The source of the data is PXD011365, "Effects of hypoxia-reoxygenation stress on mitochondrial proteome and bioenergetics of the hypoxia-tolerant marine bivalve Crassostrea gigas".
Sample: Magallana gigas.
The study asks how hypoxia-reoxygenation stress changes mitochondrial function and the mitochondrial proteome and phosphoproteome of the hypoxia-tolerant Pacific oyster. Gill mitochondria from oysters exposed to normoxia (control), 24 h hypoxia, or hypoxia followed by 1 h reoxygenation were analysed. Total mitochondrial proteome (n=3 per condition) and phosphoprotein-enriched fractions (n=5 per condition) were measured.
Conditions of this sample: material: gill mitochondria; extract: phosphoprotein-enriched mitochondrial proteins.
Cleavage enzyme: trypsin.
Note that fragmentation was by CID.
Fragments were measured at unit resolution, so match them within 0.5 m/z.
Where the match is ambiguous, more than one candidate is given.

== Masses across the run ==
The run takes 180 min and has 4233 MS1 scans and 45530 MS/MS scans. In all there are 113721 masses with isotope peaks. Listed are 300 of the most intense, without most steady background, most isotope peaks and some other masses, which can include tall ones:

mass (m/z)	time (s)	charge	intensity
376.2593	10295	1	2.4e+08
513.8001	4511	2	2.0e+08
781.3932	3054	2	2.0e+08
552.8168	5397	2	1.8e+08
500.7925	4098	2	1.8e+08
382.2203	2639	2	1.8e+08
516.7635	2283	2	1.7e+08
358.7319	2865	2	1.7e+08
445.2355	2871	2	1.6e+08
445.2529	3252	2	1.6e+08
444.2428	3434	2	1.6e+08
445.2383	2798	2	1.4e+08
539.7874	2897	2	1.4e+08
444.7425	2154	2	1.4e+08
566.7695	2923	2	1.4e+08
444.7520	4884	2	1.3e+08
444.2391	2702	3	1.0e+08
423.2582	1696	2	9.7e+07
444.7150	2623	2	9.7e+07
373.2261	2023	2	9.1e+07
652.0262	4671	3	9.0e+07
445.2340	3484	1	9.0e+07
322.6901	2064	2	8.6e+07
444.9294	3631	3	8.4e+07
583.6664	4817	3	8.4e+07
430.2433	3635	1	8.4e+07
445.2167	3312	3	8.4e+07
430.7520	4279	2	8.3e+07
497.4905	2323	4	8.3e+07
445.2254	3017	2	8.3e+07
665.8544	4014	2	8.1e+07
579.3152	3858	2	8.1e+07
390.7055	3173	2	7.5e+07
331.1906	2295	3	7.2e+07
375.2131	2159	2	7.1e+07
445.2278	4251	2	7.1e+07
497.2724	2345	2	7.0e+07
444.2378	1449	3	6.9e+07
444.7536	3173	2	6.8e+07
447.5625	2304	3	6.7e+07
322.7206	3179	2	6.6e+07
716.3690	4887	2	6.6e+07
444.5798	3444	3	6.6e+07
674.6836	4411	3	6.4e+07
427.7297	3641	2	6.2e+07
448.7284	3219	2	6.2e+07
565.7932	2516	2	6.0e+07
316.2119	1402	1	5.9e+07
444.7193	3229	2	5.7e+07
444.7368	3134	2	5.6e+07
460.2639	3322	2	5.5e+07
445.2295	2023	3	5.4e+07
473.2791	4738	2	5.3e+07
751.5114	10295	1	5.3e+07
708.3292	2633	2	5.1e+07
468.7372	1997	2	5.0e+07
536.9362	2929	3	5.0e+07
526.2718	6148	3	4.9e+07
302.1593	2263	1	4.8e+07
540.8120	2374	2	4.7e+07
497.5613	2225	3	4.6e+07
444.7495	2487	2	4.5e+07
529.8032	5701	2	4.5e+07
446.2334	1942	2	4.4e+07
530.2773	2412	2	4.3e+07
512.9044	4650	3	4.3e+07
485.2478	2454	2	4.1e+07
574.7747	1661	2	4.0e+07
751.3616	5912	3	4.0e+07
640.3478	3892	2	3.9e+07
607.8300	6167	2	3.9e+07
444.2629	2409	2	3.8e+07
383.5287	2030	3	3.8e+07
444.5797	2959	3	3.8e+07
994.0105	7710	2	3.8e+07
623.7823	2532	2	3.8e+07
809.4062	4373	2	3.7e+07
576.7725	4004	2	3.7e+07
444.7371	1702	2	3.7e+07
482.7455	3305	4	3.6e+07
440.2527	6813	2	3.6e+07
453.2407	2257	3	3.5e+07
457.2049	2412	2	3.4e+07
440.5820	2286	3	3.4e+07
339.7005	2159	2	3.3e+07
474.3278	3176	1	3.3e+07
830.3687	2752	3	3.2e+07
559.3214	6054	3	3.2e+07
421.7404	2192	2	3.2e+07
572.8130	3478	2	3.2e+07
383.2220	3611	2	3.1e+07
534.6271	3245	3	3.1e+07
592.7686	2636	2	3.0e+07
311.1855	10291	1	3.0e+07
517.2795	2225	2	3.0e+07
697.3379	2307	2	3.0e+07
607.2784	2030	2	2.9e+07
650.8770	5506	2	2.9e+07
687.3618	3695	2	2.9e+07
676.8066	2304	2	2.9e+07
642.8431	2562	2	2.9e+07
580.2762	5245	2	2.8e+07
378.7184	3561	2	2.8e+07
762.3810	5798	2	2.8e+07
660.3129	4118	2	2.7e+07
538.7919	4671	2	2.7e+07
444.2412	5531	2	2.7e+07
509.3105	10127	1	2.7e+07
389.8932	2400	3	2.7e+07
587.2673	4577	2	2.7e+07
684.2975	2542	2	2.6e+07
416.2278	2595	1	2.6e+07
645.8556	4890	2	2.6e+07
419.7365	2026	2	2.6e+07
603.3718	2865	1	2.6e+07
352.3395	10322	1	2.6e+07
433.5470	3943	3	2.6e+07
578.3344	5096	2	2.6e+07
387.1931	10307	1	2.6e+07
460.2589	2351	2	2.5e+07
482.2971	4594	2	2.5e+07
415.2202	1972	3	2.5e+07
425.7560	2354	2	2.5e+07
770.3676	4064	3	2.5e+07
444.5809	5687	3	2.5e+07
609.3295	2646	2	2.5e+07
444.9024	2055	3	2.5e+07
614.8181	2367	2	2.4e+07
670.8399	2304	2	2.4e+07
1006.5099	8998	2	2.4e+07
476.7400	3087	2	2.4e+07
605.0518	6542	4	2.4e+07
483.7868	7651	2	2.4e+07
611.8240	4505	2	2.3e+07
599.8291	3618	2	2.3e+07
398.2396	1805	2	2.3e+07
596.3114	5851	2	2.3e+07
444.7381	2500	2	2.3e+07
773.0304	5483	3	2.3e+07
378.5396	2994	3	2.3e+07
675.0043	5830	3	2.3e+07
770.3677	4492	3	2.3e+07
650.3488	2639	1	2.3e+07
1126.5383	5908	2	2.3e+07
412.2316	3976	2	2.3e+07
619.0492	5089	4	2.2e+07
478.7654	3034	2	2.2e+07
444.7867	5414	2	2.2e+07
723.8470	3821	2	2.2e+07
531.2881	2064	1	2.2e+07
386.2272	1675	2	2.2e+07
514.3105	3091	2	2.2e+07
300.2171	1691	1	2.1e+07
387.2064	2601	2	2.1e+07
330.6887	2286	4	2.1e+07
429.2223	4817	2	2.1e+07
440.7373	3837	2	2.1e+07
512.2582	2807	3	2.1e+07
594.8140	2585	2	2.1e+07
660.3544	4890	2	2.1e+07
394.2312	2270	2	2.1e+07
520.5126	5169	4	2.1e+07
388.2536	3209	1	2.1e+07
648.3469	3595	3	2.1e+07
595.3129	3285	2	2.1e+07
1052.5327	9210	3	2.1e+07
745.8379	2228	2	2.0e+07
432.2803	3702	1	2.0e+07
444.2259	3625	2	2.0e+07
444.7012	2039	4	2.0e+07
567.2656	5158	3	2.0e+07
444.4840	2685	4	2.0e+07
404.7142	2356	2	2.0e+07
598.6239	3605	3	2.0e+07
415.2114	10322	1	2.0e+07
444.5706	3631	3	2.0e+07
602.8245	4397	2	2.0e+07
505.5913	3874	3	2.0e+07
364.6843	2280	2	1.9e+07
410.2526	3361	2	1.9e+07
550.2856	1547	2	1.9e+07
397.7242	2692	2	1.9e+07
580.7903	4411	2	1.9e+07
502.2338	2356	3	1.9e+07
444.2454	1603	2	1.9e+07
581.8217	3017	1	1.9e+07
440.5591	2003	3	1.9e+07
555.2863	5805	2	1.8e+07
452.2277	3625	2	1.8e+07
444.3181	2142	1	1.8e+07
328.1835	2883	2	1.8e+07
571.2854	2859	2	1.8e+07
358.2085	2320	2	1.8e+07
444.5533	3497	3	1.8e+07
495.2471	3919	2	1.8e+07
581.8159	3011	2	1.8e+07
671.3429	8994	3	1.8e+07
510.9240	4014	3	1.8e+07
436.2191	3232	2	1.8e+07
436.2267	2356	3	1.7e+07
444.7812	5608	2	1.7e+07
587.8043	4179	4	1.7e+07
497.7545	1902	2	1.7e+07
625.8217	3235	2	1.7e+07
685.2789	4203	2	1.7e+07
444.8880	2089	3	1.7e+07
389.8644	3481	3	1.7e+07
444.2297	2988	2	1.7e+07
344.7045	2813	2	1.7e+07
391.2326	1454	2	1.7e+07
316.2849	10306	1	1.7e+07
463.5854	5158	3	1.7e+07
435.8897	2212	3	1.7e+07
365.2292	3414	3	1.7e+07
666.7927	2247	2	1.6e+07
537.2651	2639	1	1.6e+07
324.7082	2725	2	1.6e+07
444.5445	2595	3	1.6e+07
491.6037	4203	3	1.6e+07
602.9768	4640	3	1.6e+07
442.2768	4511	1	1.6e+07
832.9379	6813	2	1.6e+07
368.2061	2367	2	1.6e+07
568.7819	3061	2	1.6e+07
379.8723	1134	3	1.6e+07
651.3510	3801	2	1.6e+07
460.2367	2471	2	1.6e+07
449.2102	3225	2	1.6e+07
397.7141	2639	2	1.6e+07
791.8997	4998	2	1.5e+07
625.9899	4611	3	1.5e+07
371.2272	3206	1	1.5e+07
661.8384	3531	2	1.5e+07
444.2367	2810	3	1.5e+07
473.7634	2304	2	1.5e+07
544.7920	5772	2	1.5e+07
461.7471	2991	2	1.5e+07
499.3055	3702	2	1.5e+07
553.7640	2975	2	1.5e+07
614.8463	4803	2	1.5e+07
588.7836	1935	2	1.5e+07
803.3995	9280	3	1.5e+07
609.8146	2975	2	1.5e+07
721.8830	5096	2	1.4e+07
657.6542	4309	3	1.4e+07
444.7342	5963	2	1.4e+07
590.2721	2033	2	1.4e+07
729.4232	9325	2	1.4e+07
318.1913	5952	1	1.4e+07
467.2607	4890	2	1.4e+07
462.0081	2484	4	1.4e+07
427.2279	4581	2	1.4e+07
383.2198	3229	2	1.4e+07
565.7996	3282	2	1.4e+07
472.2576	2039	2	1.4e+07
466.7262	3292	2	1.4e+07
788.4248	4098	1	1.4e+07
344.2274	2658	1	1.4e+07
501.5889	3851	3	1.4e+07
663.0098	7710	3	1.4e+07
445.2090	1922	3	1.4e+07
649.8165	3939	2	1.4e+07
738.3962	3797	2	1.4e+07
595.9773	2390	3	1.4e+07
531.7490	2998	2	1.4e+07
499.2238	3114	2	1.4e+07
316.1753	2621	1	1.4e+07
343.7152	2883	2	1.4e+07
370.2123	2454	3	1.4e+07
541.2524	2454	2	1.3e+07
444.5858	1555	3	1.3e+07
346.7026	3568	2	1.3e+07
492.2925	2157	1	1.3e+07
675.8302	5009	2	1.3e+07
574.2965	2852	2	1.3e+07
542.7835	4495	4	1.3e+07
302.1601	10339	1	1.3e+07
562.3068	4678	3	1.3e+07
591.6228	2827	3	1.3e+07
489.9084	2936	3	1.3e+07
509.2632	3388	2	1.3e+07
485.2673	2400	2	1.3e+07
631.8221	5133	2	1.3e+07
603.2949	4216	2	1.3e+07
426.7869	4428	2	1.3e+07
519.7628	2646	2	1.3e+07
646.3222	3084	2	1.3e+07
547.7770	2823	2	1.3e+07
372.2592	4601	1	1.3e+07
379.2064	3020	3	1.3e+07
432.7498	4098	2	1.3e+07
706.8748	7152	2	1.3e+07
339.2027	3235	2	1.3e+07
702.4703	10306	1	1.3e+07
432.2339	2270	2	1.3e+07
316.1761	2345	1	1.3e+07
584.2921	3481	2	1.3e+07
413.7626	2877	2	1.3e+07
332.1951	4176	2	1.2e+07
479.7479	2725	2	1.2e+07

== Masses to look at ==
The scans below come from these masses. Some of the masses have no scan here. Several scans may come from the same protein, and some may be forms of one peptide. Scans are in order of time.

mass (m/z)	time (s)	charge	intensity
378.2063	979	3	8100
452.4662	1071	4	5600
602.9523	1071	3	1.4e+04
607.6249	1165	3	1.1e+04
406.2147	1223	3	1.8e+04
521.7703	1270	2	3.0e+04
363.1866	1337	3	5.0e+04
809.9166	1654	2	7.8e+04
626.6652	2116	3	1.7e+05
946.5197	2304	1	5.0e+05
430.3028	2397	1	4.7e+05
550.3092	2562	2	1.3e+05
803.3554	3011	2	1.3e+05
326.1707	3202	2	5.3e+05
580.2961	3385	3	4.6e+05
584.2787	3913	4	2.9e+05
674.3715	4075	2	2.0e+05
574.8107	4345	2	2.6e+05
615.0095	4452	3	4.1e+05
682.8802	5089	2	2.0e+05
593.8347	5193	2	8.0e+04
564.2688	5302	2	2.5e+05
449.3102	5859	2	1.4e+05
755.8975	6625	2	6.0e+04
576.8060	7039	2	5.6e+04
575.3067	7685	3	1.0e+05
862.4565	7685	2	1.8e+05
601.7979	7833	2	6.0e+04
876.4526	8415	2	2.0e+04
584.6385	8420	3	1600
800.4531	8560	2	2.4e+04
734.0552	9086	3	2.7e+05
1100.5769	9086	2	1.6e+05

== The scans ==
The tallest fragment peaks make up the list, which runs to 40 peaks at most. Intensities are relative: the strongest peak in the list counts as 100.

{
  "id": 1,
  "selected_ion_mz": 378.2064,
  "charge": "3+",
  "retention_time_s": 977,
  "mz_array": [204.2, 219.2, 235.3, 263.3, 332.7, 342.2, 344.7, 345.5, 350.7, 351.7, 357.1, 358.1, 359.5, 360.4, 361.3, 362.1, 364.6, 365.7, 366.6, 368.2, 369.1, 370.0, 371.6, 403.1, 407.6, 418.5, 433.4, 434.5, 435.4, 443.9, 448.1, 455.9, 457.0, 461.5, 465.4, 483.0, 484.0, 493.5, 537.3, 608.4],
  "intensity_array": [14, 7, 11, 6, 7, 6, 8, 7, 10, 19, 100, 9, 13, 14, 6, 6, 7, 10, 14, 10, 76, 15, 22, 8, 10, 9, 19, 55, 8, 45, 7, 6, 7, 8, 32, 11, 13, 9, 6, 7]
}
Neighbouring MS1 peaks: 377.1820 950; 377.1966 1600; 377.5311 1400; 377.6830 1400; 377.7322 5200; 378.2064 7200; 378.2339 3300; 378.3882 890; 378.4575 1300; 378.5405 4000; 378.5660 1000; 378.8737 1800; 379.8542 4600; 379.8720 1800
Peak identities: no ion series assigned
Proposed peptides: no reliable match

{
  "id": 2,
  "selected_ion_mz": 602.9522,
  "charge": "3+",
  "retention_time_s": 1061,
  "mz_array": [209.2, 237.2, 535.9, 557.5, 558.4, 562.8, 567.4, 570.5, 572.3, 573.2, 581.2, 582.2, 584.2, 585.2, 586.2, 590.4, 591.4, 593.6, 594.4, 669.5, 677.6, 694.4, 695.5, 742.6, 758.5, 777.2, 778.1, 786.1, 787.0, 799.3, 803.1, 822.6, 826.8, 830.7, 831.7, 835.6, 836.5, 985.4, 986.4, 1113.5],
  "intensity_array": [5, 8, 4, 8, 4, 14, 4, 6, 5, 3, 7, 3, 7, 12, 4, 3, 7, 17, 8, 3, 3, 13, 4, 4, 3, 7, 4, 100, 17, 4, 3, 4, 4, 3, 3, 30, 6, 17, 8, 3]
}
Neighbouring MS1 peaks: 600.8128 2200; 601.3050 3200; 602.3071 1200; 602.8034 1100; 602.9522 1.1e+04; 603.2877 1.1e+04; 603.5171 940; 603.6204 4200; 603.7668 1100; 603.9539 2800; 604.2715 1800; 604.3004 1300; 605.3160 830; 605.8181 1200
Peak identities: 209.2 a2, 237.2 b2, 581.2 b5, 582.2 b5 M+1, 694.4 b6, 695.5 b6 M+1, 742.6 y12++, 786.1 y13++, 799.3 y6, 822.6 b7, 835.6 y14++, 985.4 y8, 986.4 y8 M+1, 1113.5 y9
Proposed peptides:
#1 HVSEQLKGENC[Carbamidomethyl]QYSK (confidence 99%)
Protein: Adenylate cyclase type 9 (A0A8W8LAS6, Magallana gigas)

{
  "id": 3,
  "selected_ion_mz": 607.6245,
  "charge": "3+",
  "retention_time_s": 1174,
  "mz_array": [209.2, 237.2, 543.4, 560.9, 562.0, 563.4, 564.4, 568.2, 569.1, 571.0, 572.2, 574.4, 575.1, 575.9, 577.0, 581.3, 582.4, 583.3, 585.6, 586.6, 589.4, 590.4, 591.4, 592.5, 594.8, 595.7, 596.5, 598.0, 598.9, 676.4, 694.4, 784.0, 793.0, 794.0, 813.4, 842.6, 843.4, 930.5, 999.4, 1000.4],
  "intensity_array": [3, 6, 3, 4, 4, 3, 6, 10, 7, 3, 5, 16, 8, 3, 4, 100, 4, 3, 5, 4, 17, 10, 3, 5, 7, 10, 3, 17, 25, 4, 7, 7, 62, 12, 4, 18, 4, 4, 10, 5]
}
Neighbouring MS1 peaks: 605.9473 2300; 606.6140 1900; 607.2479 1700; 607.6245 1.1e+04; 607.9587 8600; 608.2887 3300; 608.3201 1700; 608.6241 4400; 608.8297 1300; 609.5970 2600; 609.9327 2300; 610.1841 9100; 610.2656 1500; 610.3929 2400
Relative to scan 2, this peptide measures about 14.02 Da heavier. Recurring here: scan 2's b2, b5 and b6. Moved by the same mass, divided by the ion's charge: that scan's y8 to 999.4, y13++ to 793.0, y14++ to 842.6.
Peak identities: 209.2 a2, 237.2 b2, 563.4 b5-H2O, 581.3 b5, 582.4 b5 M+1, 694.4 b6, 793.0 y13++, 842.6 y14++, 999.4 y8, 1000.4 y8 M+1
Proposed peptides:
#1 HVSEQLKGE[Methyl]NC[Carbamidomethyl]QYSK (confidence 50%)
#2 HVSEQLKGENC[Carbamidomethyl]QYSK[Methyl] (confidence 5%)
The doubt is over which residue is modified.
Protein: Adenylate cyclase type 9 (A0A8W8LAS6, Magallana gigas), if the peptide is right

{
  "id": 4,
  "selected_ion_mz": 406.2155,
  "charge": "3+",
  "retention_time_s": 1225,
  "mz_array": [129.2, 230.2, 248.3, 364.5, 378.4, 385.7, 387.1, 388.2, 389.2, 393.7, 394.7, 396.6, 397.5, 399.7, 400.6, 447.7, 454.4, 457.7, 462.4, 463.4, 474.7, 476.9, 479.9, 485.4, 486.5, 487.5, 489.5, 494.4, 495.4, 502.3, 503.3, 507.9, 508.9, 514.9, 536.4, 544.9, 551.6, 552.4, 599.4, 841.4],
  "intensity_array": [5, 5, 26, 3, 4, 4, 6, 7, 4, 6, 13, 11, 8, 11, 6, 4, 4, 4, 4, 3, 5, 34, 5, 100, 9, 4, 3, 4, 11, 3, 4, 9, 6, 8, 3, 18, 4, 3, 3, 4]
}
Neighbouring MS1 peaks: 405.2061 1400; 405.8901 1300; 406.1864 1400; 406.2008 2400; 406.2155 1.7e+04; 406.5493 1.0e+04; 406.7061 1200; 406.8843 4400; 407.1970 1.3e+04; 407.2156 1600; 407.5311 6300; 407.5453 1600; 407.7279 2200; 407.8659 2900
Peak identities: 129.2 y1-H2O, 230.2 y2-H2O, 248.3 y2 or a2, 378.4 b6++, 388.2 b3-NH3, 485.4 b8++, 502.3 b4-NH3, 544.9 y9++, 599.4 y5
Proposed peptides:
#1 KFENVHVDTK (confidence 80%)
Protein: Disheveled-associated activator of morphogenesis 1 (A0A8W8HV04, Magallana gigas), if the peptide is right

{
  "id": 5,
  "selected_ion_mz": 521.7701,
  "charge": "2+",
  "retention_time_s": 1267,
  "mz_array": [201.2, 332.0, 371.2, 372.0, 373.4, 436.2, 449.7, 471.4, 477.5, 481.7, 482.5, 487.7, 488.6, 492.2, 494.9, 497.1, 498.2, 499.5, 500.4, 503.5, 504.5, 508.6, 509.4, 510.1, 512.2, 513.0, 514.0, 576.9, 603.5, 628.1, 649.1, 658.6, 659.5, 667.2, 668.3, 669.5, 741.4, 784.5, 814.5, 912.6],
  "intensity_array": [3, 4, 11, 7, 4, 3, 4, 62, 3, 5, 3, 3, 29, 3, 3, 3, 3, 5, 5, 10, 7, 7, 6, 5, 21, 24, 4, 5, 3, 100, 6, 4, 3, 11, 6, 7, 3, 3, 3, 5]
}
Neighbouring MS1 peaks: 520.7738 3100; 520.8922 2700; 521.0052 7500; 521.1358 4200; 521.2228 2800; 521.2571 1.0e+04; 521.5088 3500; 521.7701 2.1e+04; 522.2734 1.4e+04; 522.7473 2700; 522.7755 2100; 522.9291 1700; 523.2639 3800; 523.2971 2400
Peak identities: no ion series assigned
Proposed peptides: unidentified

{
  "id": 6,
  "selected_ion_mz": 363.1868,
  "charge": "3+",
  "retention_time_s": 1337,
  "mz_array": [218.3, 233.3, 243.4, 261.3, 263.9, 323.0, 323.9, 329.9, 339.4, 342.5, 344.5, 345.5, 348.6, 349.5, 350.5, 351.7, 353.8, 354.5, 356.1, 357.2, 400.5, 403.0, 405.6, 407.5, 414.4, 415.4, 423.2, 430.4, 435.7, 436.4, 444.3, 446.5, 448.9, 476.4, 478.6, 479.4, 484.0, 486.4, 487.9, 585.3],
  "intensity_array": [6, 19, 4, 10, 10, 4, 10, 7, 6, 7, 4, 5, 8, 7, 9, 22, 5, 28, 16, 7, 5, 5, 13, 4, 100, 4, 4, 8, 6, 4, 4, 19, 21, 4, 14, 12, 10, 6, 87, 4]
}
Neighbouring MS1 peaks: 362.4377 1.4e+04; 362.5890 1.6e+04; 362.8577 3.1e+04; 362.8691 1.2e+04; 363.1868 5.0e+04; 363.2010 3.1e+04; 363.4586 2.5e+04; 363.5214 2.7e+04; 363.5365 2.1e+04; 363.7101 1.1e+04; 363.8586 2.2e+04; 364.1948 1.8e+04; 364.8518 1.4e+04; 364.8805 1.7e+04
Peak identities: 261.3 y2, 348.6 b6-H2O++, 356.1 b3-NH3 or y3-H2O, 414.4 b7++, 478.6 y8++, 585.3 b5
Proposed peptides:
#1 MQIDPELNK (confidence 45%)
Protein: Uncharacterized protein (A0A8W8JIY1, Magallana gigas), if the peptide is right

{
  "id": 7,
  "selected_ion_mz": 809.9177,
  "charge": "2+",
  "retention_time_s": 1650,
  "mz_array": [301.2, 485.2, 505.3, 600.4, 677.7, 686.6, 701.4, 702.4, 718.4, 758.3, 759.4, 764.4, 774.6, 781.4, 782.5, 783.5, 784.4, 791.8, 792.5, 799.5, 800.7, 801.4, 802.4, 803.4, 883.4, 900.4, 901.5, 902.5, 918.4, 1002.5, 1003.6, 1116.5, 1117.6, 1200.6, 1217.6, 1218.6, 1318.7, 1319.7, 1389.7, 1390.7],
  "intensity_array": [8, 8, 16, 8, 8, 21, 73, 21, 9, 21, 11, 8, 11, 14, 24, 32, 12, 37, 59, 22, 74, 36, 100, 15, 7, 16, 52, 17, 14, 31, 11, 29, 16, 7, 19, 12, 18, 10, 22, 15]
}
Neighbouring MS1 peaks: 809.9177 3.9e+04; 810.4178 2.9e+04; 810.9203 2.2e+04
Peak identities: 301.2 b3, 485.2 b5-H2O, 505.3 y5, 701.4 y7, 702.4 y7 M+1, 718.4 b7, 799.5 b8-H2O, 800.7 precursor-H2O++, 802.4 y8, 803.4 y8 M+1, 883.4 y9-H2O, 900.4 b9-H2O, 901.5 y9, 902.5 y9 M+1, 918.4 b9, 1002.5 y10, 1003.6 y10 M+1, 1116.5 y11, 1117.6 y11 M+1, 1200.6 y12-NH3, 1217.6 y12, 1218.6 y12 M+1, 1318.7 y13, 1319.7 y13 M+1, 1389.7 y14, 1390.7 y14 M+1
Proposed peptides:
#1 TQATTNTVTPVSSSPK (confidence 99%)
Protein: Dynein light intermediate chain (A0A8W8K2W0, Magallana gigas)

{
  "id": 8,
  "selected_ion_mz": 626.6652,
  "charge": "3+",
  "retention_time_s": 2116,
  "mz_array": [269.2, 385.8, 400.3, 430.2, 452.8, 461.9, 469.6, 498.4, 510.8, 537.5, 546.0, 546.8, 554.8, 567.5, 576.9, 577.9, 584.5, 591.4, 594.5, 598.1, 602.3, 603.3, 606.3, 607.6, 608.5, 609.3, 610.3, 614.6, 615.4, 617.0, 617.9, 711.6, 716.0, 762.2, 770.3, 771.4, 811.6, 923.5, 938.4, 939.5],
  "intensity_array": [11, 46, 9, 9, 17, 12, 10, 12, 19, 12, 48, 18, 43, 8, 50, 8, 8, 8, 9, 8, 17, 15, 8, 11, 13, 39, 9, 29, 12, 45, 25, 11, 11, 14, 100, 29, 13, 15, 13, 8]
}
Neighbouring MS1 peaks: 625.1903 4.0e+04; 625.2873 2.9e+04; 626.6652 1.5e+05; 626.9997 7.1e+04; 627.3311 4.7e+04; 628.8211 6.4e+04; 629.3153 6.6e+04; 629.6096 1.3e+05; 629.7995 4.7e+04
Peak identities: 385.8 y8++, 430.2 y4, 469.6 y10++, 546.0 b10-H2O++, 554.8 b10++, 594.5 b11-H2O++, 598.1 y12++, 602.3 y6, 711.6 y14++, 716.0 b14-H2O++, 770.3 y8, 771.4 y8 M+1, 811.6 y16++, 923.5 b8-NH3, 938.4 y10, 939.5 y10 M+1
Proposed peptides:
#1 QQSILNKQPAPAGDSPAR (confidence 90%)
Protein: Dynein light intermediate chain (A0A8W8K2W0, Magallana gigas)

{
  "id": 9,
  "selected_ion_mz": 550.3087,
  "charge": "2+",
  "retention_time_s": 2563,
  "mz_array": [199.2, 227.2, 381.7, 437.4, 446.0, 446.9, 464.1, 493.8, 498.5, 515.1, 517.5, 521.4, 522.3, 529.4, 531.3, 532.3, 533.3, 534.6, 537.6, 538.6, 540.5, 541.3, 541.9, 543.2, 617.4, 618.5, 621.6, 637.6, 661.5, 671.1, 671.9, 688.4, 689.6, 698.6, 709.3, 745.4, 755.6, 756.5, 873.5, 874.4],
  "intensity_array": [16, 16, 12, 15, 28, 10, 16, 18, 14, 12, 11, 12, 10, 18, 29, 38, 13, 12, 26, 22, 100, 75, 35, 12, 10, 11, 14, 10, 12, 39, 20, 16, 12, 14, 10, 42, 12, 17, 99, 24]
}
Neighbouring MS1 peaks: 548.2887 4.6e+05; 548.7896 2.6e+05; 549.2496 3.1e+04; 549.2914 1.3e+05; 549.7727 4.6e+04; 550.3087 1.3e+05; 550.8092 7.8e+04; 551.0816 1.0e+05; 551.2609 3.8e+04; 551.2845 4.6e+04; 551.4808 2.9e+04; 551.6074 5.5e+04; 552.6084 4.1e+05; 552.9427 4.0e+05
Peak identities: 199.2 a2, 227.2 b2, 437.4 y9++, 493.8 y10++, 617.4 y5, 688.4 y6, 745.4 y7, 873.5 y9, 874.4 y9 M+1
Proposed peptides:
#1 LLGAGANINEK (confidence 99%)
Protein: Ankyrin repeat and FYVE domain-containing protein 1 (CGI_10028246, K1QYV4, Magallana gigas)

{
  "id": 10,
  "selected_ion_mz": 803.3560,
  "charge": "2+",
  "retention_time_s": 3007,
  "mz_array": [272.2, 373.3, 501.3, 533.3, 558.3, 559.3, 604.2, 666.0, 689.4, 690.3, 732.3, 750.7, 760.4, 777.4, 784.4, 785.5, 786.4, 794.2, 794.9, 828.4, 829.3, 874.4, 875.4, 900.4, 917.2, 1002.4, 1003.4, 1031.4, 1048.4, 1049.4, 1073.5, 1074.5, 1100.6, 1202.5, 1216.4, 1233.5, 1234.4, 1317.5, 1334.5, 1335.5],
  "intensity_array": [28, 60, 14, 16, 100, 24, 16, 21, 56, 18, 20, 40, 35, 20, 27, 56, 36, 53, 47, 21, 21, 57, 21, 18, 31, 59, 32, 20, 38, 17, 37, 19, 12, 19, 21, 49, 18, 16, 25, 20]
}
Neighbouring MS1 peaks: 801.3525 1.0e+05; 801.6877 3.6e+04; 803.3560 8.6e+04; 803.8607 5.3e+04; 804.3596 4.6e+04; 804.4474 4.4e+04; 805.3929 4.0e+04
Peak identities: 272.2 y2, 373.3 y3, 501.3 y4, 533.3 b5, 558.3 y5, 559.3 y5 M+1, 604.2 b6, 666.0 y12++, 689.4 y6, 690.3 y6 M+1, 732.3 b7, 760.4 y7, 794.2 precursor-H2O++, 828.4 b8-H2O, 829.3 b8-NH3, 874.4 y8, 875.4 y8 M+1, 900.4 b9-NH3, 1002.4 y9, 1003.4 y9 M+1, 1031.4 b10-NH3, 1048.4 b10, 1049.4 b10 M+1, 1073.5 y10, 1074.5 y10 M+1, 1202.5 y11, 1216.4 b12-NH3, 1233.5 b12, 1234.4 b12 M+1, 1317.5 b13-NH3, 1334.5 b13, 1335.5 b13 M+1
Proposed peptides:
#1 SGMQEAQNAMGQTPR (confidence 99%)
Protein: RRM domain-containing protein (A0A8W8IFJ9, Magallana gigas)

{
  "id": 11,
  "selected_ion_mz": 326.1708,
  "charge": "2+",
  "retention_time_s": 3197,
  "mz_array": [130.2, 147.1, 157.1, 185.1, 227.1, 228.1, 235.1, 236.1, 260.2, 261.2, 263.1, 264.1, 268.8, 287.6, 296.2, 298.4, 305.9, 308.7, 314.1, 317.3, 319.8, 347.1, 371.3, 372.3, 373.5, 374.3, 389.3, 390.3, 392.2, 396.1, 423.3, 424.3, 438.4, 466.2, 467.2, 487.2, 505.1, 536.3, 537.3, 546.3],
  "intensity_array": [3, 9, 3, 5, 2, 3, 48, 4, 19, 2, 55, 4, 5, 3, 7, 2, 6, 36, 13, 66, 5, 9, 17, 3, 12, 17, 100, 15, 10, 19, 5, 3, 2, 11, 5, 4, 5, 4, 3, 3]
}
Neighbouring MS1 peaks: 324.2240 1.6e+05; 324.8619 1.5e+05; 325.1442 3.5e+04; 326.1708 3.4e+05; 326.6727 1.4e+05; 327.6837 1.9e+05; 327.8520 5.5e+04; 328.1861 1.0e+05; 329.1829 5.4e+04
Peak identities: no ion series assigned
Proposed peptides: unknown

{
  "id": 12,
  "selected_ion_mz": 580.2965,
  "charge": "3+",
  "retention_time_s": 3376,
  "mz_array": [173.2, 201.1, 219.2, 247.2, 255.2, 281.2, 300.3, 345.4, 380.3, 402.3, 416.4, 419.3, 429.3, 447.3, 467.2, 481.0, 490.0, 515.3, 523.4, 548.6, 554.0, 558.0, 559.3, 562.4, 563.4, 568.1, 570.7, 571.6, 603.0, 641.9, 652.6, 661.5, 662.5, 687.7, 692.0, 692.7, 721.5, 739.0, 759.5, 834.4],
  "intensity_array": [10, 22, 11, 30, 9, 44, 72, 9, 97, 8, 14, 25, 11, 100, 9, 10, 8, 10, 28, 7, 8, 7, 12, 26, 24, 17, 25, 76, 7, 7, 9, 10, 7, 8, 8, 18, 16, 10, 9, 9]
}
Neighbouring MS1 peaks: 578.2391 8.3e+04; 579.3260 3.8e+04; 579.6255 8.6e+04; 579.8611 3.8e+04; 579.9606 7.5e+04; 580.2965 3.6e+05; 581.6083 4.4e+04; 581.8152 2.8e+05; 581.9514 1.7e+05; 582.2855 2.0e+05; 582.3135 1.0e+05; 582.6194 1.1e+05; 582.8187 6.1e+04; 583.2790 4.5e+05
Peak identities: no ion series assigned
Proposed peptides: none found

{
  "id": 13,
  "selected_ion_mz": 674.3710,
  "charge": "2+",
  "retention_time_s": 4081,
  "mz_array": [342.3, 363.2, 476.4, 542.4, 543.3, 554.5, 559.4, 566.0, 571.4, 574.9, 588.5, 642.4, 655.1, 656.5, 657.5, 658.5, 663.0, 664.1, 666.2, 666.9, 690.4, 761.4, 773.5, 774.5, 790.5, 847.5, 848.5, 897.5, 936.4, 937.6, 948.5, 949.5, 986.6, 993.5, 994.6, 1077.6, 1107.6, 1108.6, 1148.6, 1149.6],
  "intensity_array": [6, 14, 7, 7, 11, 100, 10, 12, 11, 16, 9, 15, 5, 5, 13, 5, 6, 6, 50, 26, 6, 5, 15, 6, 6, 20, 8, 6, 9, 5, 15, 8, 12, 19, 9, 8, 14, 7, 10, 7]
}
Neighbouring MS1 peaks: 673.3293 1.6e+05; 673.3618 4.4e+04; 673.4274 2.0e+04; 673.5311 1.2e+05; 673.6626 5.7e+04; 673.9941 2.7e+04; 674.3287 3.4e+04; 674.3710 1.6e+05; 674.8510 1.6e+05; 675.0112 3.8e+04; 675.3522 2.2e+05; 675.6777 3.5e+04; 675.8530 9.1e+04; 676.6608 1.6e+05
Peak identities: no ion series assigned
Proposed peptides: unidentified

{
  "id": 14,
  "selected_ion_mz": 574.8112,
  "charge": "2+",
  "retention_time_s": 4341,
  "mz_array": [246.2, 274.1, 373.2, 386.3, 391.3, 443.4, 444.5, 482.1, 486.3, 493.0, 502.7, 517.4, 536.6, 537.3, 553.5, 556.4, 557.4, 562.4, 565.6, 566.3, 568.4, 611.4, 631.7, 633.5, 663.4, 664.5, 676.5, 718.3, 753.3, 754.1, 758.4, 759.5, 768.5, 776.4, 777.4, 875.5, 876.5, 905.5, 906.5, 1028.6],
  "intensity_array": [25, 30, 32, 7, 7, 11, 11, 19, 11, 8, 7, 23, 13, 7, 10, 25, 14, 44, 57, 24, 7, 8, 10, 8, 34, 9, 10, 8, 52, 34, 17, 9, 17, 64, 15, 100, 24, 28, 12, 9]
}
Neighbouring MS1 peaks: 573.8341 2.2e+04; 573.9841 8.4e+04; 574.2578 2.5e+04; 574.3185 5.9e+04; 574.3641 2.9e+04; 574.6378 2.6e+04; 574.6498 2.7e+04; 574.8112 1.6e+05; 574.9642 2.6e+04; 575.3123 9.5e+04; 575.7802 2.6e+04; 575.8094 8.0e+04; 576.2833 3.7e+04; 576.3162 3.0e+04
Peak identities: 246.2 a2, 274.1 b2, 373.2 b3, 486.3 b4, 562.4 y6, 565.6 precursor-H2O++, 663.4 y7, 664.5 y7 M+1, 776.4 y8, 777.4 y8 M+1, 875.5 y9, 876.5 y9 M+1, 905.5 b9, 906.5 b9 M+1
Proposed peptides:
#1 C[Propionamide]VVLTGFGGPK (confidence 75%)
Protein: Synaptic vesicle membrane protein VAT-1-like protein (CGI_10017469, K1Q9Q6, Magallana gigas), if the peptide is right

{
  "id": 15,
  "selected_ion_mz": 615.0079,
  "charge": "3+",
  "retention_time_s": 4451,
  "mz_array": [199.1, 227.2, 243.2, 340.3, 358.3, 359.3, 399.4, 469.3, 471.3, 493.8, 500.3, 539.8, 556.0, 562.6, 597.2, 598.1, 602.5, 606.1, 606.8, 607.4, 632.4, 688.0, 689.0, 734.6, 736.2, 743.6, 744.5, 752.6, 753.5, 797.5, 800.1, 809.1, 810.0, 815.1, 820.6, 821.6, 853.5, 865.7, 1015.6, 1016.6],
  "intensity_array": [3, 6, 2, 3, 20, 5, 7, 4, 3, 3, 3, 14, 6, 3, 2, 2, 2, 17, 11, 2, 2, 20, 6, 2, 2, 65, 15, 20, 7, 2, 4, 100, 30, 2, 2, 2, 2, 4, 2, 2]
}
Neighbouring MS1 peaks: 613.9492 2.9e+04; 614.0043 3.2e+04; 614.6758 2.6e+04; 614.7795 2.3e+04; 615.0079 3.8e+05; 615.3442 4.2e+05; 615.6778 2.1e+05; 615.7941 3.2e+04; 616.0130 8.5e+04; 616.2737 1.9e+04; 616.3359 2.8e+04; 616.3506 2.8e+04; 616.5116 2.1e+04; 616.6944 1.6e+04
Peak identities: 199.1 a2, 227.2 b2, 340.3 b3, 399.4 y7++, 469.3 b4, 500.3 y4, 539.8 y14+++, 556.0 y10++, 606.1 y11++, 632.4 b5, 688.0 y12++, 743.6 y13-H2O++, 752.6 y13++, 797.5 y7, 800.1 y14-H2O++, 809.1 y14++, 865.7 y15++
Proposed peptides:
#1 IIIEYTPTDPSIKPQK (confidence 90%)
Protein: Lipocalin/cytosolic fatty-acid binding domain-containing protein (A0A8W8K824, Magallana gigas)

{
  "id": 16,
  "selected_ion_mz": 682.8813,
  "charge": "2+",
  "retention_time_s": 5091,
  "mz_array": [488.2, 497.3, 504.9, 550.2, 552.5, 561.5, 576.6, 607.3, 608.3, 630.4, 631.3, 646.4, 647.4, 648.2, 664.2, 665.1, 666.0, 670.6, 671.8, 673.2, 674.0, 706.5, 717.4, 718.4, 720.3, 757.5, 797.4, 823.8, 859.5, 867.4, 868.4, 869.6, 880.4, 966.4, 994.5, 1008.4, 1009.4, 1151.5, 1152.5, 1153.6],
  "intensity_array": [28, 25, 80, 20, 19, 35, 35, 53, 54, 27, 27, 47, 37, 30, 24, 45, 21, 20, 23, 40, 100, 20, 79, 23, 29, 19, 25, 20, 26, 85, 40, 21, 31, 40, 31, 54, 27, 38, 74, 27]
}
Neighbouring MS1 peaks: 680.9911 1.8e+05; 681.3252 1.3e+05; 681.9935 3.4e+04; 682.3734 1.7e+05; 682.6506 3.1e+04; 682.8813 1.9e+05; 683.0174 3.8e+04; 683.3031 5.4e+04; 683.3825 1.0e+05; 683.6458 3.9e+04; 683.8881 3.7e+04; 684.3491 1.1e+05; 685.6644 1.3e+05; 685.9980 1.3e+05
Peak identities: 630.4 b6-H2O, 631.3 b6-NH3, 646.4 y6, 674.0 precursor-H2O++, 717.4 y7, 718.4 y7 M+1, 880.4 y8, 994.5 y9, 1152.5 y11, 1153.6 y11 M+1
Proposed peptides:
#1 LVSANYAPVGVFK (confidence 90%)
Protein: U2 snRNP-associated SURP motif-containing protein (CGI_10025795, K1QKS9, Magallana gigas)

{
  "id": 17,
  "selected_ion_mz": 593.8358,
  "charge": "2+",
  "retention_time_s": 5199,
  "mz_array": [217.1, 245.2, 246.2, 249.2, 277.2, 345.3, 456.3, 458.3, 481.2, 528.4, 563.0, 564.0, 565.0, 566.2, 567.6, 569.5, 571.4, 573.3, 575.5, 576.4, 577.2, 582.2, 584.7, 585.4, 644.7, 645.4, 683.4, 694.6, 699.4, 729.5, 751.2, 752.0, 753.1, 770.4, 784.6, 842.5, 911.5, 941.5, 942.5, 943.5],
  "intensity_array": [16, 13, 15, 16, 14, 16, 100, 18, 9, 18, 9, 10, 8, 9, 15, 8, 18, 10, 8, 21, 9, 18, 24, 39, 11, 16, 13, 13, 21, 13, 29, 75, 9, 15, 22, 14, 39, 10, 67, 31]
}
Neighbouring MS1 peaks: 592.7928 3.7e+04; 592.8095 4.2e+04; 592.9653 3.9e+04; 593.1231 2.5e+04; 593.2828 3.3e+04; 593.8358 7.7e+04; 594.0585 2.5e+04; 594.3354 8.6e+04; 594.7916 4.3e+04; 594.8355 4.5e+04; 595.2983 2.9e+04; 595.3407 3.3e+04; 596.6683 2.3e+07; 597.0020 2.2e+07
Peak identities: 217.1 a2, 245.2 b2, 246.2 y2, 345.3 y3, 458.3 y4, 528.4 y10++, 571.4 y5, 699.4 y6, 729.5 b7, 770.4 y7, 842.5 b8, 941.5 b9, 942.5 y9, 943.5 y9 M+1
Proposed peptides:
#1 MLGDAQILVAR (confidence 99%)
Protein: FGFR1 oncogene partner 2-like protein (CGI_10019688, K1QUQ3, Magallana gigas)

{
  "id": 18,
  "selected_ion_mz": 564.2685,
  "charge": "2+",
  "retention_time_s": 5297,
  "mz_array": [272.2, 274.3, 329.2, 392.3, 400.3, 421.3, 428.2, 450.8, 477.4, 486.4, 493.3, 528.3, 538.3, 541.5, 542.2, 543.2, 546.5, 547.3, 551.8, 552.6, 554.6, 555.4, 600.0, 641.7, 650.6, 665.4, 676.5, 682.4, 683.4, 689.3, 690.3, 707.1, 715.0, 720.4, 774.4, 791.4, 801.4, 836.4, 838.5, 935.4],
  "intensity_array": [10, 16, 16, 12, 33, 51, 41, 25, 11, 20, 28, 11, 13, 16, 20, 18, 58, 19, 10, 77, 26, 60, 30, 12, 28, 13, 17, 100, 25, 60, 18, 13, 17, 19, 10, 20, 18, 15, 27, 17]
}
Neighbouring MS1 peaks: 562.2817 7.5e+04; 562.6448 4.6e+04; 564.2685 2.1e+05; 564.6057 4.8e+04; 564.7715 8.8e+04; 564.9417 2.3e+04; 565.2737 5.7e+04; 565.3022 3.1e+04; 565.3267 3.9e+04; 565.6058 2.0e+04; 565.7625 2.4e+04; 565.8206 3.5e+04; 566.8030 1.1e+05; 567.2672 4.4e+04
Peak identities: 272.2 b2-H2O, 274.3 y2, 329.2 b3-H2O, 421.3 y3, 428.2 b4-H2O, 542.2 b5-H2O, 555.4 precursor-H2O++, 665.4 y5-NH3, 682.4 y5, 683.4 y5 M+1, 689.3 b6-H2O, 836.4 b7-H2O, 838.5 y7, 935.4 b8-H2O
Proposed peptides:
#1 EC[Carbamidomethyl]GVNFFVR (confidence 90%)
Protein: Lipocalin/cytosolic fatty-acid binding domain-containing protein (A0A8W8K824, Magallana gigas)

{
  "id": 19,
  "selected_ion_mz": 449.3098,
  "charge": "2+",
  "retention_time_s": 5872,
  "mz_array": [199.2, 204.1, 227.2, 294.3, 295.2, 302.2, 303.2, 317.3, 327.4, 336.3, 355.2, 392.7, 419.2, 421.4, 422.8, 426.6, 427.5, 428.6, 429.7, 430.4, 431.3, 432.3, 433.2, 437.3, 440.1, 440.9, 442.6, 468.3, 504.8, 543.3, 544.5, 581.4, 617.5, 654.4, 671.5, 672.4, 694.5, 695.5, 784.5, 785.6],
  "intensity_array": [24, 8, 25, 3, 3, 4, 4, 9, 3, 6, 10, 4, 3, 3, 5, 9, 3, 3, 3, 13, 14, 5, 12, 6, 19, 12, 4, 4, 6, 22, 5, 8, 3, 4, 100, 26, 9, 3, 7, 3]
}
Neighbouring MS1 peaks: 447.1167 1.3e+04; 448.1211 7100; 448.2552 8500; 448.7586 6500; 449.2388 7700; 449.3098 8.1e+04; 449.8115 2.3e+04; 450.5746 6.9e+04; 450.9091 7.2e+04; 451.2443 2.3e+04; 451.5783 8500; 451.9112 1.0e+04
Peak identities: 199.2 a2, 227.2 b2, 336.3 y6++, 355.2 b3, 430.4 y4, 440.1 precursor-H2O++, 468.3 b4, 543.3 y5, 544.5 y5 M+1, 671.5 y6, 672.4 y6 M+1, 784.5 y7, 785.6 y7 M+1
Proposed peptides:
#1 LLKLVSPK (confidence 95%)
Protein: HHIP-like protein 1 (CGI_10028188, K1RK62, Magallana gigas)

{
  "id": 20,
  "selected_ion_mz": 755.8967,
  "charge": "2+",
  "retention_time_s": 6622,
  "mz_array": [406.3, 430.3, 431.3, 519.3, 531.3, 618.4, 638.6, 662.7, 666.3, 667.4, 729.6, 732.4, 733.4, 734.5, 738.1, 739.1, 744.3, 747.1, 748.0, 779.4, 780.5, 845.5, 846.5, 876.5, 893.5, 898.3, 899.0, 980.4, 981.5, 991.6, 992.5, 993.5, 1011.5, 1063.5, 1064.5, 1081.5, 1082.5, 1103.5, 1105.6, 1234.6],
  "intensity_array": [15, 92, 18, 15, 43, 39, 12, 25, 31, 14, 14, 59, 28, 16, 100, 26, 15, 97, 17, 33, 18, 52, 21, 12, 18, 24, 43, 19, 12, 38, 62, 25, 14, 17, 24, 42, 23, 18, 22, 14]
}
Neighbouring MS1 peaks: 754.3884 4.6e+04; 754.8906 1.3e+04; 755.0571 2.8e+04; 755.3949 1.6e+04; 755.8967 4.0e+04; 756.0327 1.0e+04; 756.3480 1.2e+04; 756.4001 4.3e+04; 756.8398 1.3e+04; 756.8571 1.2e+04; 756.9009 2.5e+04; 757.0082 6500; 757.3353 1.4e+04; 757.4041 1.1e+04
Peak identities: 406.3 b3, 430.3 y4, 431.3 y4 M+1, 519.3 b4, 531.3 y5, 618.4 y6, 666.3 b5, 667.4 b5 M+1, 732.4 y7, 733.4 y7 M+1, 747.1 precursor-H2O++, 779.4 b6, 780.5 b6 M+1, 845.5 y8, 846.5 y8 M+1, 876.5 b7-NH3, 893.5 b7, 980.4 b8, 981.5 b8 M+1, 992.5 y9, 993.5 y9 M+1, 1063.5 b9-H2O, 1064.5 b9-NH3, 1081.5 b9, 1082.5 b9 M+1, 1105.6 y10, 1234.6 y11
Proposed peptides:
#1 YIELFLNSTPTGR (confidence 99%)
Protein: RRM domain-containing protein (A0A8W8IFJ9, Magallana gigas)

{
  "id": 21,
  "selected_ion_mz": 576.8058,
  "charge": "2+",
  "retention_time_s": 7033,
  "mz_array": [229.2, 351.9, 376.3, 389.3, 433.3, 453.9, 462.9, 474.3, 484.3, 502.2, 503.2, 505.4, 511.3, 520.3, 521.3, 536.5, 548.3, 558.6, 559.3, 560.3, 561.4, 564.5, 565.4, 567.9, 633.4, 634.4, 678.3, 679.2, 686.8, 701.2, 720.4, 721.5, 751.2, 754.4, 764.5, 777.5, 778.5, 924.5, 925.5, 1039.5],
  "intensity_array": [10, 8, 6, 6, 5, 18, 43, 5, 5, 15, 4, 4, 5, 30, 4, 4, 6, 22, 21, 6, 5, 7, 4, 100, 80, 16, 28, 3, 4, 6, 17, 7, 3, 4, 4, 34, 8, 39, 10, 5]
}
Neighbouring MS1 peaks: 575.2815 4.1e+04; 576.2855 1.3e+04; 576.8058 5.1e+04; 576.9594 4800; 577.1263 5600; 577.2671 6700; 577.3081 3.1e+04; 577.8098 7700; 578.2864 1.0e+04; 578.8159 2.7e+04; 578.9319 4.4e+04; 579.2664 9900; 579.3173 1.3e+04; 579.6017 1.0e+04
Peak identities: 229.2 b2, 351.9 y6-H2O++, 376.3 b3, 389.3 y3, 433.3 b4, 453.9 y8-H2O++, 462.9 y8++, 502.2 b5-H2O, 503.2 b5-H2O M+1, 511.3 y9-H2O++, 520.3 b5, 521.3 b5 M+1, 536.5 y4, 567.9 precursor-H2O++, 633.4 y5, 634.4 y5 M+1, 720.4 y6, 721.5 y6 M+1, 764.5 b7, 777.5 y7, 778.5 y7 M+1, 924.5 y8, 925.5 y8 M+1, 1039.5 y9
Proposed peptides:
#1 LDFGSPFTIR (confidence 99%)
Protein: Hedgehog N-terminal signalling domain-containing protein (A0A8W8I2T8, Magallana gigas)

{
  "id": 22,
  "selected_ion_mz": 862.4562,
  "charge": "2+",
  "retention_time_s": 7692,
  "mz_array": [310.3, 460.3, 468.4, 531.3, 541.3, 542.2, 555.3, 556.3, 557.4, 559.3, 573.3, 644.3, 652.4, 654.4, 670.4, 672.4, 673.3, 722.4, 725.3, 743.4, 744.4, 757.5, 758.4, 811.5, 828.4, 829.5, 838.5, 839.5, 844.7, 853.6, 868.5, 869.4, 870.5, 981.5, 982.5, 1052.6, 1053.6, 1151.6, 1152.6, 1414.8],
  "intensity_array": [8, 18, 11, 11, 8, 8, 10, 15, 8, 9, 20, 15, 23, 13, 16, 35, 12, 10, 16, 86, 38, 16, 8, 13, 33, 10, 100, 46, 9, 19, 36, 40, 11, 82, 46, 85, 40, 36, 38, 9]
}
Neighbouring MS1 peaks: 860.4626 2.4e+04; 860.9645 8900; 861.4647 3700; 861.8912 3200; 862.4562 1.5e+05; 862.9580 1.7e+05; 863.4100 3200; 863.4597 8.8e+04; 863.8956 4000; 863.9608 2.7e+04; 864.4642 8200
Peak identities: 310.3 y2, 555.3 b5-H2O, 556.3 y4, 573.3 b5, 644.3 a6, 654.4 b6-H2O, 672.4 b6, 673.3 b6 M+1, 725.3 b7-H2O, 743.4 b7, 744.4 b7 M+1, 838.5 b8-H2O, 839.5 b8-H2O M+1, 853.6 precursor-H2O++, 868.5 y7, 981.5 y8, 982.5 y8 M+1, 1052.6 y9, 1053.6 y9 M+1, 1151.6 y10, 1414.8 b13
Proposed peptides:
#1 AWSEVVAIPSQFVYK (confidence 90%)
Protein: Synaptic vesicle membrane protein VAT-1-like protein (CGI_10017469, K1Q9Q6, Magallana gigas)

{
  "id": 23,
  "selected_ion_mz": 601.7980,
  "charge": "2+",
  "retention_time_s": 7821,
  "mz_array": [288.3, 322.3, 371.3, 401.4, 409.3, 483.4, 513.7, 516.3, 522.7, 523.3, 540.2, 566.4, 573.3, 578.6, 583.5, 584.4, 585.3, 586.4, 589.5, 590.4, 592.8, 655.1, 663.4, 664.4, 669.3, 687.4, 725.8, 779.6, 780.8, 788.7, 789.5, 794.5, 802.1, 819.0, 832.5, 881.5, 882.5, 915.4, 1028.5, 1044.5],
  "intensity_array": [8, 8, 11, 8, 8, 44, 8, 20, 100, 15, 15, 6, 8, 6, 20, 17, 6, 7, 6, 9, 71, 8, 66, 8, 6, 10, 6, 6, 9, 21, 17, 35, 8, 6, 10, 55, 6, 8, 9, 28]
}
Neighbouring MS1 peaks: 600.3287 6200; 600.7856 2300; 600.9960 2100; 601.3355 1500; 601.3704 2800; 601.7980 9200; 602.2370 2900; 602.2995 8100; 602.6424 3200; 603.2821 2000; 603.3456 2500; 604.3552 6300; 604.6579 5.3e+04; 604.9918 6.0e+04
Peak identities: 288.3 y2, 322.3 b3, 401.4 y3, 409.3 b4, 516.3 y4, 522.7 y8++, 540.2 b5, 592.8 precursor-H2O++, 663.4 y5, 664.4 y5 M+1, 669.3 b6-H2O, 687.4 b6, 794.5 y6, 881.5 y7, 882.5 y7 M+1, 915.4 b8, 1028.5 b9, 1044.5 y8
Proposed peptides:
#1 SAYSMFDLLR (confidence 99%)
Protein: Disheveled-associated activator of morphogenesis 1 (A0A8W8HV04, Magallana gigas)

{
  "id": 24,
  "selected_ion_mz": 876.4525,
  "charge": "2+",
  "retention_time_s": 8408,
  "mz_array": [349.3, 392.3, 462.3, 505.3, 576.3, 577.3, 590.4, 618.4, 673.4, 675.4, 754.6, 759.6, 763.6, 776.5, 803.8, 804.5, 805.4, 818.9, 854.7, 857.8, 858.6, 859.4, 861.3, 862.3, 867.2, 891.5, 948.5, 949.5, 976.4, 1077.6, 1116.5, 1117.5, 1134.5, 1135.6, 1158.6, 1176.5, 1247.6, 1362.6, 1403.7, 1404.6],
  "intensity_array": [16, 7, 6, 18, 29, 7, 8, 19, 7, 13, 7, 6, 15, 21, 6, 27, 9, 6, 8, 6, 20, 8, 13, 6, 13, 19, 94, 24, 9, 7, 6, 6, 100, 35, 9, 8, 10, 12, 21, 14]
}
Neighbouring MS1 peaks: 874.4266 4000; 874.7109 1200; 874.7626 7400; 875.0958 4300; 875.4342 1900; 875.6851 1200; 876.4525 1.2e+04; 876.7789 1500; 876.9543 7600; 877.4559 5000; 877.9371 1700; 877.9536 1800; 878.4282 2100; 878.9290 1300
Peak identities: 349.3 y3, 462.3 y4, 505.3 b4, 576.3 y5, 577.3 y5 M+1, 590.4 a5, 618.4 b5, 675.4 y6, 754.6 y13-H2O++, 763.6 y13++, 776.5 y7, 804.5 b6, 805.4 b6 M+1, 867.2 precursor-H2O++, 891.5 y8, 948.5 y9, 949.5 y9 M+1, 976.4 b8, 1077.6 b9, 1116.5 y10-H2O, 1117.5 y10-NH3, 1134.5 y10, 1135.6 y10 M+1, 1158.6 b10-H2O, 1176.5 b10, 1247.6 y11, 1362.6 y12, 1403.7 b12, 1404.6 b12 M+1
Proposed peptides:
#1 LLYDIWGDTVNISSR (confidence 99%)
Protein: Adenylate cyclase type 9 (A0A8W8LAS6, Magallana gigas)

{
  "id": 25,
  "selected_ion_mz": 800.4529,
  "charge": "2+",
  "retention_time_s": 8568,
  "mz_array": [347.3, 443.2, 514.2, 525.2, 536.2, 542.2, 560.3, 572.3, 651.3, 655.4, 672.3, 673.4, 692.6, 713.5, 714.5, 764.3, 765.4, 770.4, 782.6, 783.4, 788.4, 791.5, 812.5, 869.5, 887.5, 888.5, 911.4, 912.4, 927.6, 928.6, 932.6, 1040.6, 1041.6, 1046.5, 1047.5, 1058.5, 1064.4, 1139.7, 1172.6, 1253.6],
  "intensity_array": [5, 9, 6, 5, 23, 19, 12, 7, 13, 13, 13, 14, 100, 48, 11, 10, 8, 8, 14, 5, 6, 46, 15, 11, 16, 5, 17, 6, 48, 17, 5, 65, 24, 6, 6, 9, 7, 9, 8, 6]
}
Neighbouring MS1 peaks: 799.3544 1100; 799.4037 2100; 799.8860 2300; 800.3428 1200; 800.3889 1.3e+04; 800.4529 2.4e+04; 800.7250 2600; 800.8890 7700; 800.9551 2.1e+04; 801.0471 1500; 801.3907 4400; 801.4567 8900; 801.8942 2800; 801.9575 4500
Peak identities: 347.3 y3, 443.2 b4-H2O, 542.2 b5-H2O, 560.3 b5, 655.4 b6-H2O, 673.4 b6, 692.6 y13++, 713.5 y7, 714.5 y7 M+1, 770.4 b7-H2O, 788.4 b7, 791.5 precursor-H2O++, 812.5 y8, 869.5 b8-H2O, 887.5 b8, 888.5 b8 M+1, 927.6 y9, 928.6 y9 M+1, 1040.6 y10, 1041.6 y10 M+1, 1139.7 y11, 1253.6 b12
Proposed peptides:
#1 ESPFVLDVPLGVISK (confidence 99%)
Protein: phosphatidylinositol-3,5-bisphosphate 3-phosphatase (A0A8W8LHR9, Magallana gigas)

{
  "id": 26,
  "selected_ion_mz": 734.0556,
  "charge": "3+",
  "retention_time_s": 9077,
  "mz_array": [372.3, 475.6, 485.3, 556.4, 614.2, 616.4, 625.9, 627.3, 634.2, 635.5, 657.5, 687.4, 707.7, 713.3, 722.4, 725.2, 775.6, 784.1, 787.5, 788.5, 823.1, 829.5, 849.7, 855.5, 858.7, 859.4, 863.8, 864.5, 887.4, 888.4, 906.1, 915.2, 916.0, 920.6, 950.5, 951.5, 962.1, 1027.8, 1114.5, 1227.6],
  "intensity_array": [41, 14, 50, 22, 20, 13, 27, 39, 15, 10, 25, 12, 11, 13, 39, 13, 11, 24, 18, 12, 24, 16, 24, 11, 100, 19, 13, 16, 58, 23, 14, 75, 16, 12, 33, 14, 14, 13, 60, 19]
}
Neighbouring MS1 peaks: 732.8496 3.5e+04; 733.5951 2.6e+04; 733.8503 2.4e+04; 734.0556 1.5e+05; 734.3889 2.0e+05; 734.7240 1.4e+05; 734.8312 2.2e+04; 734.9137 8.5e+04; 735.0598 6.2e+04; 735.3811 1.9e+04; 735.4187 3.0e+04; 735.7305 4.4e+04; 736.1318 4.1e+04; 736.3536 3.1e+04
Peak identities: 372.3 y3, 485.3 y4, 556.4 y5, 625.9 b11++, 627.3 y6, 634.2 b5, 657.5 y12++, 713.3 b6-H2O, 784.1 y15++, 787.5 b14++, 823.1 b15++, 858.7 b16++, 859.4 a8, 863.8 y16++, 887.4 b8, 888.4 b8 M+1, 906.1 b17-H2O++, 915.2 b17++, 920.6 y17++, 950.5 y9, 951.5 y9 M+1, 962.1 y18-H2O++, 1027.8 b19++
Proposed peptides:
#1 VC[Carbamidomethyl]TIC[Carbamidomethyl]PGVFDTPLLAALPQK (confidence 99%)
Protein: 3-hydroxyacyl-CoA dehydrogenase type-2 (A0A8W8LL77, Magallana gigas)

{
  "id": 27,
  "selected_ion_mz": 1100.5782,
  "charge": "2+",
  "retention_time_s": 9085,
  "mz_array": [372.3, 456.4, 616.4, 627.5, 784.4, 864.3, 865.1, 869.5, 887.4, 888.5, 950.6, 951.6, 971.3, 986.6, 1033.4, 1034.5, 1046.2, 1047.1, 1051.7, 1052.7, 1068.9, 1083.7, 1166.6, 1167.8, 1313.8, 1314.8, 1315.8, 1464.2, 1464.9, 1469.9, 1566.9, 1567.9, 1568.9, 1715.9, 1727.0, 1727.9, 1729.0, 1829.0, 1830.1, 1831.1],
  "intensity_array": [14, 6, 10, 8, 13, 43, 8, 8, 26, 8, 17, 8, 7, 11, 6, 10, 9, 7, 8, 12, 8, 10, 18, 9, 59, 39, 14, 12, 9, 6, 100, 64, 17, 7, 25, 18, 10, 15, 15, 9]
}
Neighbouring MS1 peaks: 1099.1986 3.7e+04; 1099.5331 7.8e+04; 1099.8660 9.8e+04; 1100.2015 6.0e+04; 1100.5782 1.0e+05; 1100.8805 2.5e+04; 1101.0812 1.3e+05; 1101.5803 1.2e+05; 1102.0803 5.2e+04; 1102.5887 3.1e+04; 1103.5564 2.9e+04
The same neutral mass as scan 26, in a different charge state and at about the same time. Recurring here: that scan's b8, y3, y6, y9, y15++ and y16++.
Peak identities: 372.3 y3, 456.4 b4-H2O, 616.4 b5-H2O, 627.5 y6, 784.4 y15++, 864.3 y16++, 869.5 b8-H2O, 887.4 b8, 888.5 b8 M+1, 950.6 y9, 951.6 y9 M+1, 971.3 y18++, 1034.5 b9, 1051.7 y10, 1166.6 y11, 1167.8 y11 M+1, 1313.8 y12, 1314.8 y12 M+1, 1469.9 y14, 1566.9 y15, 1567.9 y15 M+1, 1715.9 b16, 1727.0 y16, 1727.9 y16 M+1, 1829.0 b17, 1830.1 b17 M+1
Proposed peptides:
#1 VC[Carbamidomethyl]TIC[Carbamidomethyl]PGVFDTPLLAALPQK (confidence 99%)
Protein: 3-hydroxyacyl-CoA dehydrogenase type-2 (A0A8W8LL77, Magallana gigas)

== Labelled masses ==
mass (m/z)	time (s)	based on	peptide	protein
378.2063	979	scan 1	unknown	-
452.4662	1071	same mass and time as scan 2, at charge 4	HVSEQLKGENC[Carbamidomethyl]QYSK	Adenylate cyclase type 9 (A0A8W8LAS6)
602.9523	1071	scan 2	HVSEQLKGENC[Carbamidomethyl]QYSK	Adenylate cyclase type 9 (A0A8W8LAS6)
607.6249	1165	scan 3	HVSEQLKGE[Methyl]NC[Carbamidomethyl]QYSK (uncertain)	Adenylate cyclase type 9 (A0A8W8LAS6), if the peptide is right
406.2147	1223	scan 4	KFENVHVDTK (uncertain)	Disheveled-associated activator of morphogenesis 1 (A0A8W8HV04), if the peptide is right
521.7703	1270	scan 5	unknown	-
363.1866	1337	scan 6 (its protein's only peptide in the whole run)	MQIDPELNK (only a guess)	Uncharacterized protein (A0A8W8JIY1), if the peptide is right (rests on one peptide)
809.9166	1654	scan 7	TQATTNTVTPVSSSPK	Dynein light intermediate chain (A0A8W8K2W0)
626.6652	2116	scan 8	QQSILNKQPAPAGDSPAR	Dynein light intermediate chain (A0A8W8K2W0)
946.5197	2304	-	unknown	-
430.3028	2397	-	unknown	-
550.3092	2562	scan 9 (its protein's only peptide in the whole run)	LLGAGANINEK	Ankyrin repeat and FYVE domain-containing protein 1 (K1QYV4) (rests on one peptide)
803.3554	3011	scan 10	SGMQEAQNAMGQTPR	RRM domain-containing protein (A0A8W8IFJ9)
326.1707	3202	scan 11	unknown	-
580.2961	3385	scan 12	unknown	-
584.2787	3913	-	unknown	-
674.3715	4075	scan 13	unknown	-
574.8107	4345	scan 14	C[Propionamide]VVLTGFGGPK (uncertain)	Synaptic vesicle membrane protein VAT-1-like protein (K1Q9Q6), if the peptide is right
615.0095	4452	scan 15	IIIEYTPTDPSIKPQK	Lipocalin/cytosolic fatty-acid binding domain-containing protein (A0A8W8K824)
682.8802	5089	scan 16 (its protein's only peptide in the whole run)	LVSANYAPVGVFK	U2 snRNP-associated SURP motif-containing protein (K1QKS9) (rests on one peptide)
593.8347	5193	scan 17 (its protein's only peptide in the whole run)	MLGDAQILVAR	FGFR1 oncogene partner 2-like protein (K1QUQ3) (rests on one peptide)
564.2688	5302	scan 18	EC[Carbamidomethyl]GVNFFVR	Lipocalin/cytosolic fatty-acid binding domain-containing protein (A0A8W8K824)
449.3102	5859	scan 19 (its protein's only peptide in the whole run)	LLKLVSPK	HHIP-like protein 1 (K1RK62) (rests on one peptide)
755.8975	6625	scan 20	YIELFLNSTPTGR	RRM domain-containing protein (A0A8W8IFJ9)
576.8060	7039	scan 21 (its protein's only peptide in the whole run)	LDFGSPFTIR	Hedgehog N-terminal signalling domain-containing protein (A0A8W8I2T8) (rests on one peptide)
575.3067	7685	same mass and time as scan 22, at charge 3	AWSEVVAIPSQFVYK	Synaptic vesicle membrane protein VAT-1-like protein (K1Q9Q6)
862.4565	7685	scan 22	AWSEVVAIPSQFVYK	Synaptic vesicle membrane protein VAT-1-like protein (K1Q9Q6)
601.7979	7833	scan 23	SAYSMFDLLR	Disheveled-associated activator of morphogenesis 1 (A0A8W8HV04)
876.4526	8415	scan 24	LLYDIWGDTVNISSR	Adenylate cyclase type 9 (A0A8W8LAS6)
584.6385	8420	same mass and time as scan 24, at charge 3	LLYDIWGDTVNISSR	Adenylate cyclase type 9 (A0A8W8LAS6)
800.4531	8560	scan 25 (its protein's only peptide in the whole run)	ESPFVLDVPLGVISK	phosphatidylinositol-3,5-bisphosphate 3-phosphatase (A0A8W8LHR9) (rests on one peptide)
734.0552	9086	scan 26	VC[Carbamidomethyl]TIC[Carbamidomethyl]PGVFDTPLLAALPQK	3-hydroxyacyl-CoA dehydrogenase type-2 (A0A8W8LL77)
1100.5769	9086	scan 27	VC[Carbamidomethyl]TIC[Carbamidomethyl]PGVFDTPLLAALPQK	3-hydroxyacyl-CoA dehydrogenase type-2 (A0A8W8LL77)

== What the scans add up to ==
- Scans 2 and 24: 2 peptides of Adenylate cyclase type 9 (A0A8W8LAS6, Magallana gigas). These scans cover residues 917-931 and 1061-1075 of its 1130 residues. Scan 3 may belong here too.
- Scans 7 and 8: 2 peptides of Dynein light intermediate chain (A0A8W8K2W0, Magallana gigas). These scans cover residues 366-383 and 397-412 of its 532 residues.
- Scans 10 and 20: 2 peptides of RRM domain-containing protein (A0A8W8IFJ9, Magallana gigas). These scans cover residues 212-226 and 450-462 of its 545 residues.
- Scans 15 and 18: 2 peptides of Lipocalin/cytosolic fatty-acid binding domain-containing protein (A0A8W8K824, Magallana gigas). These scans cover residues 48-56 and 117-132 of its 164 residues.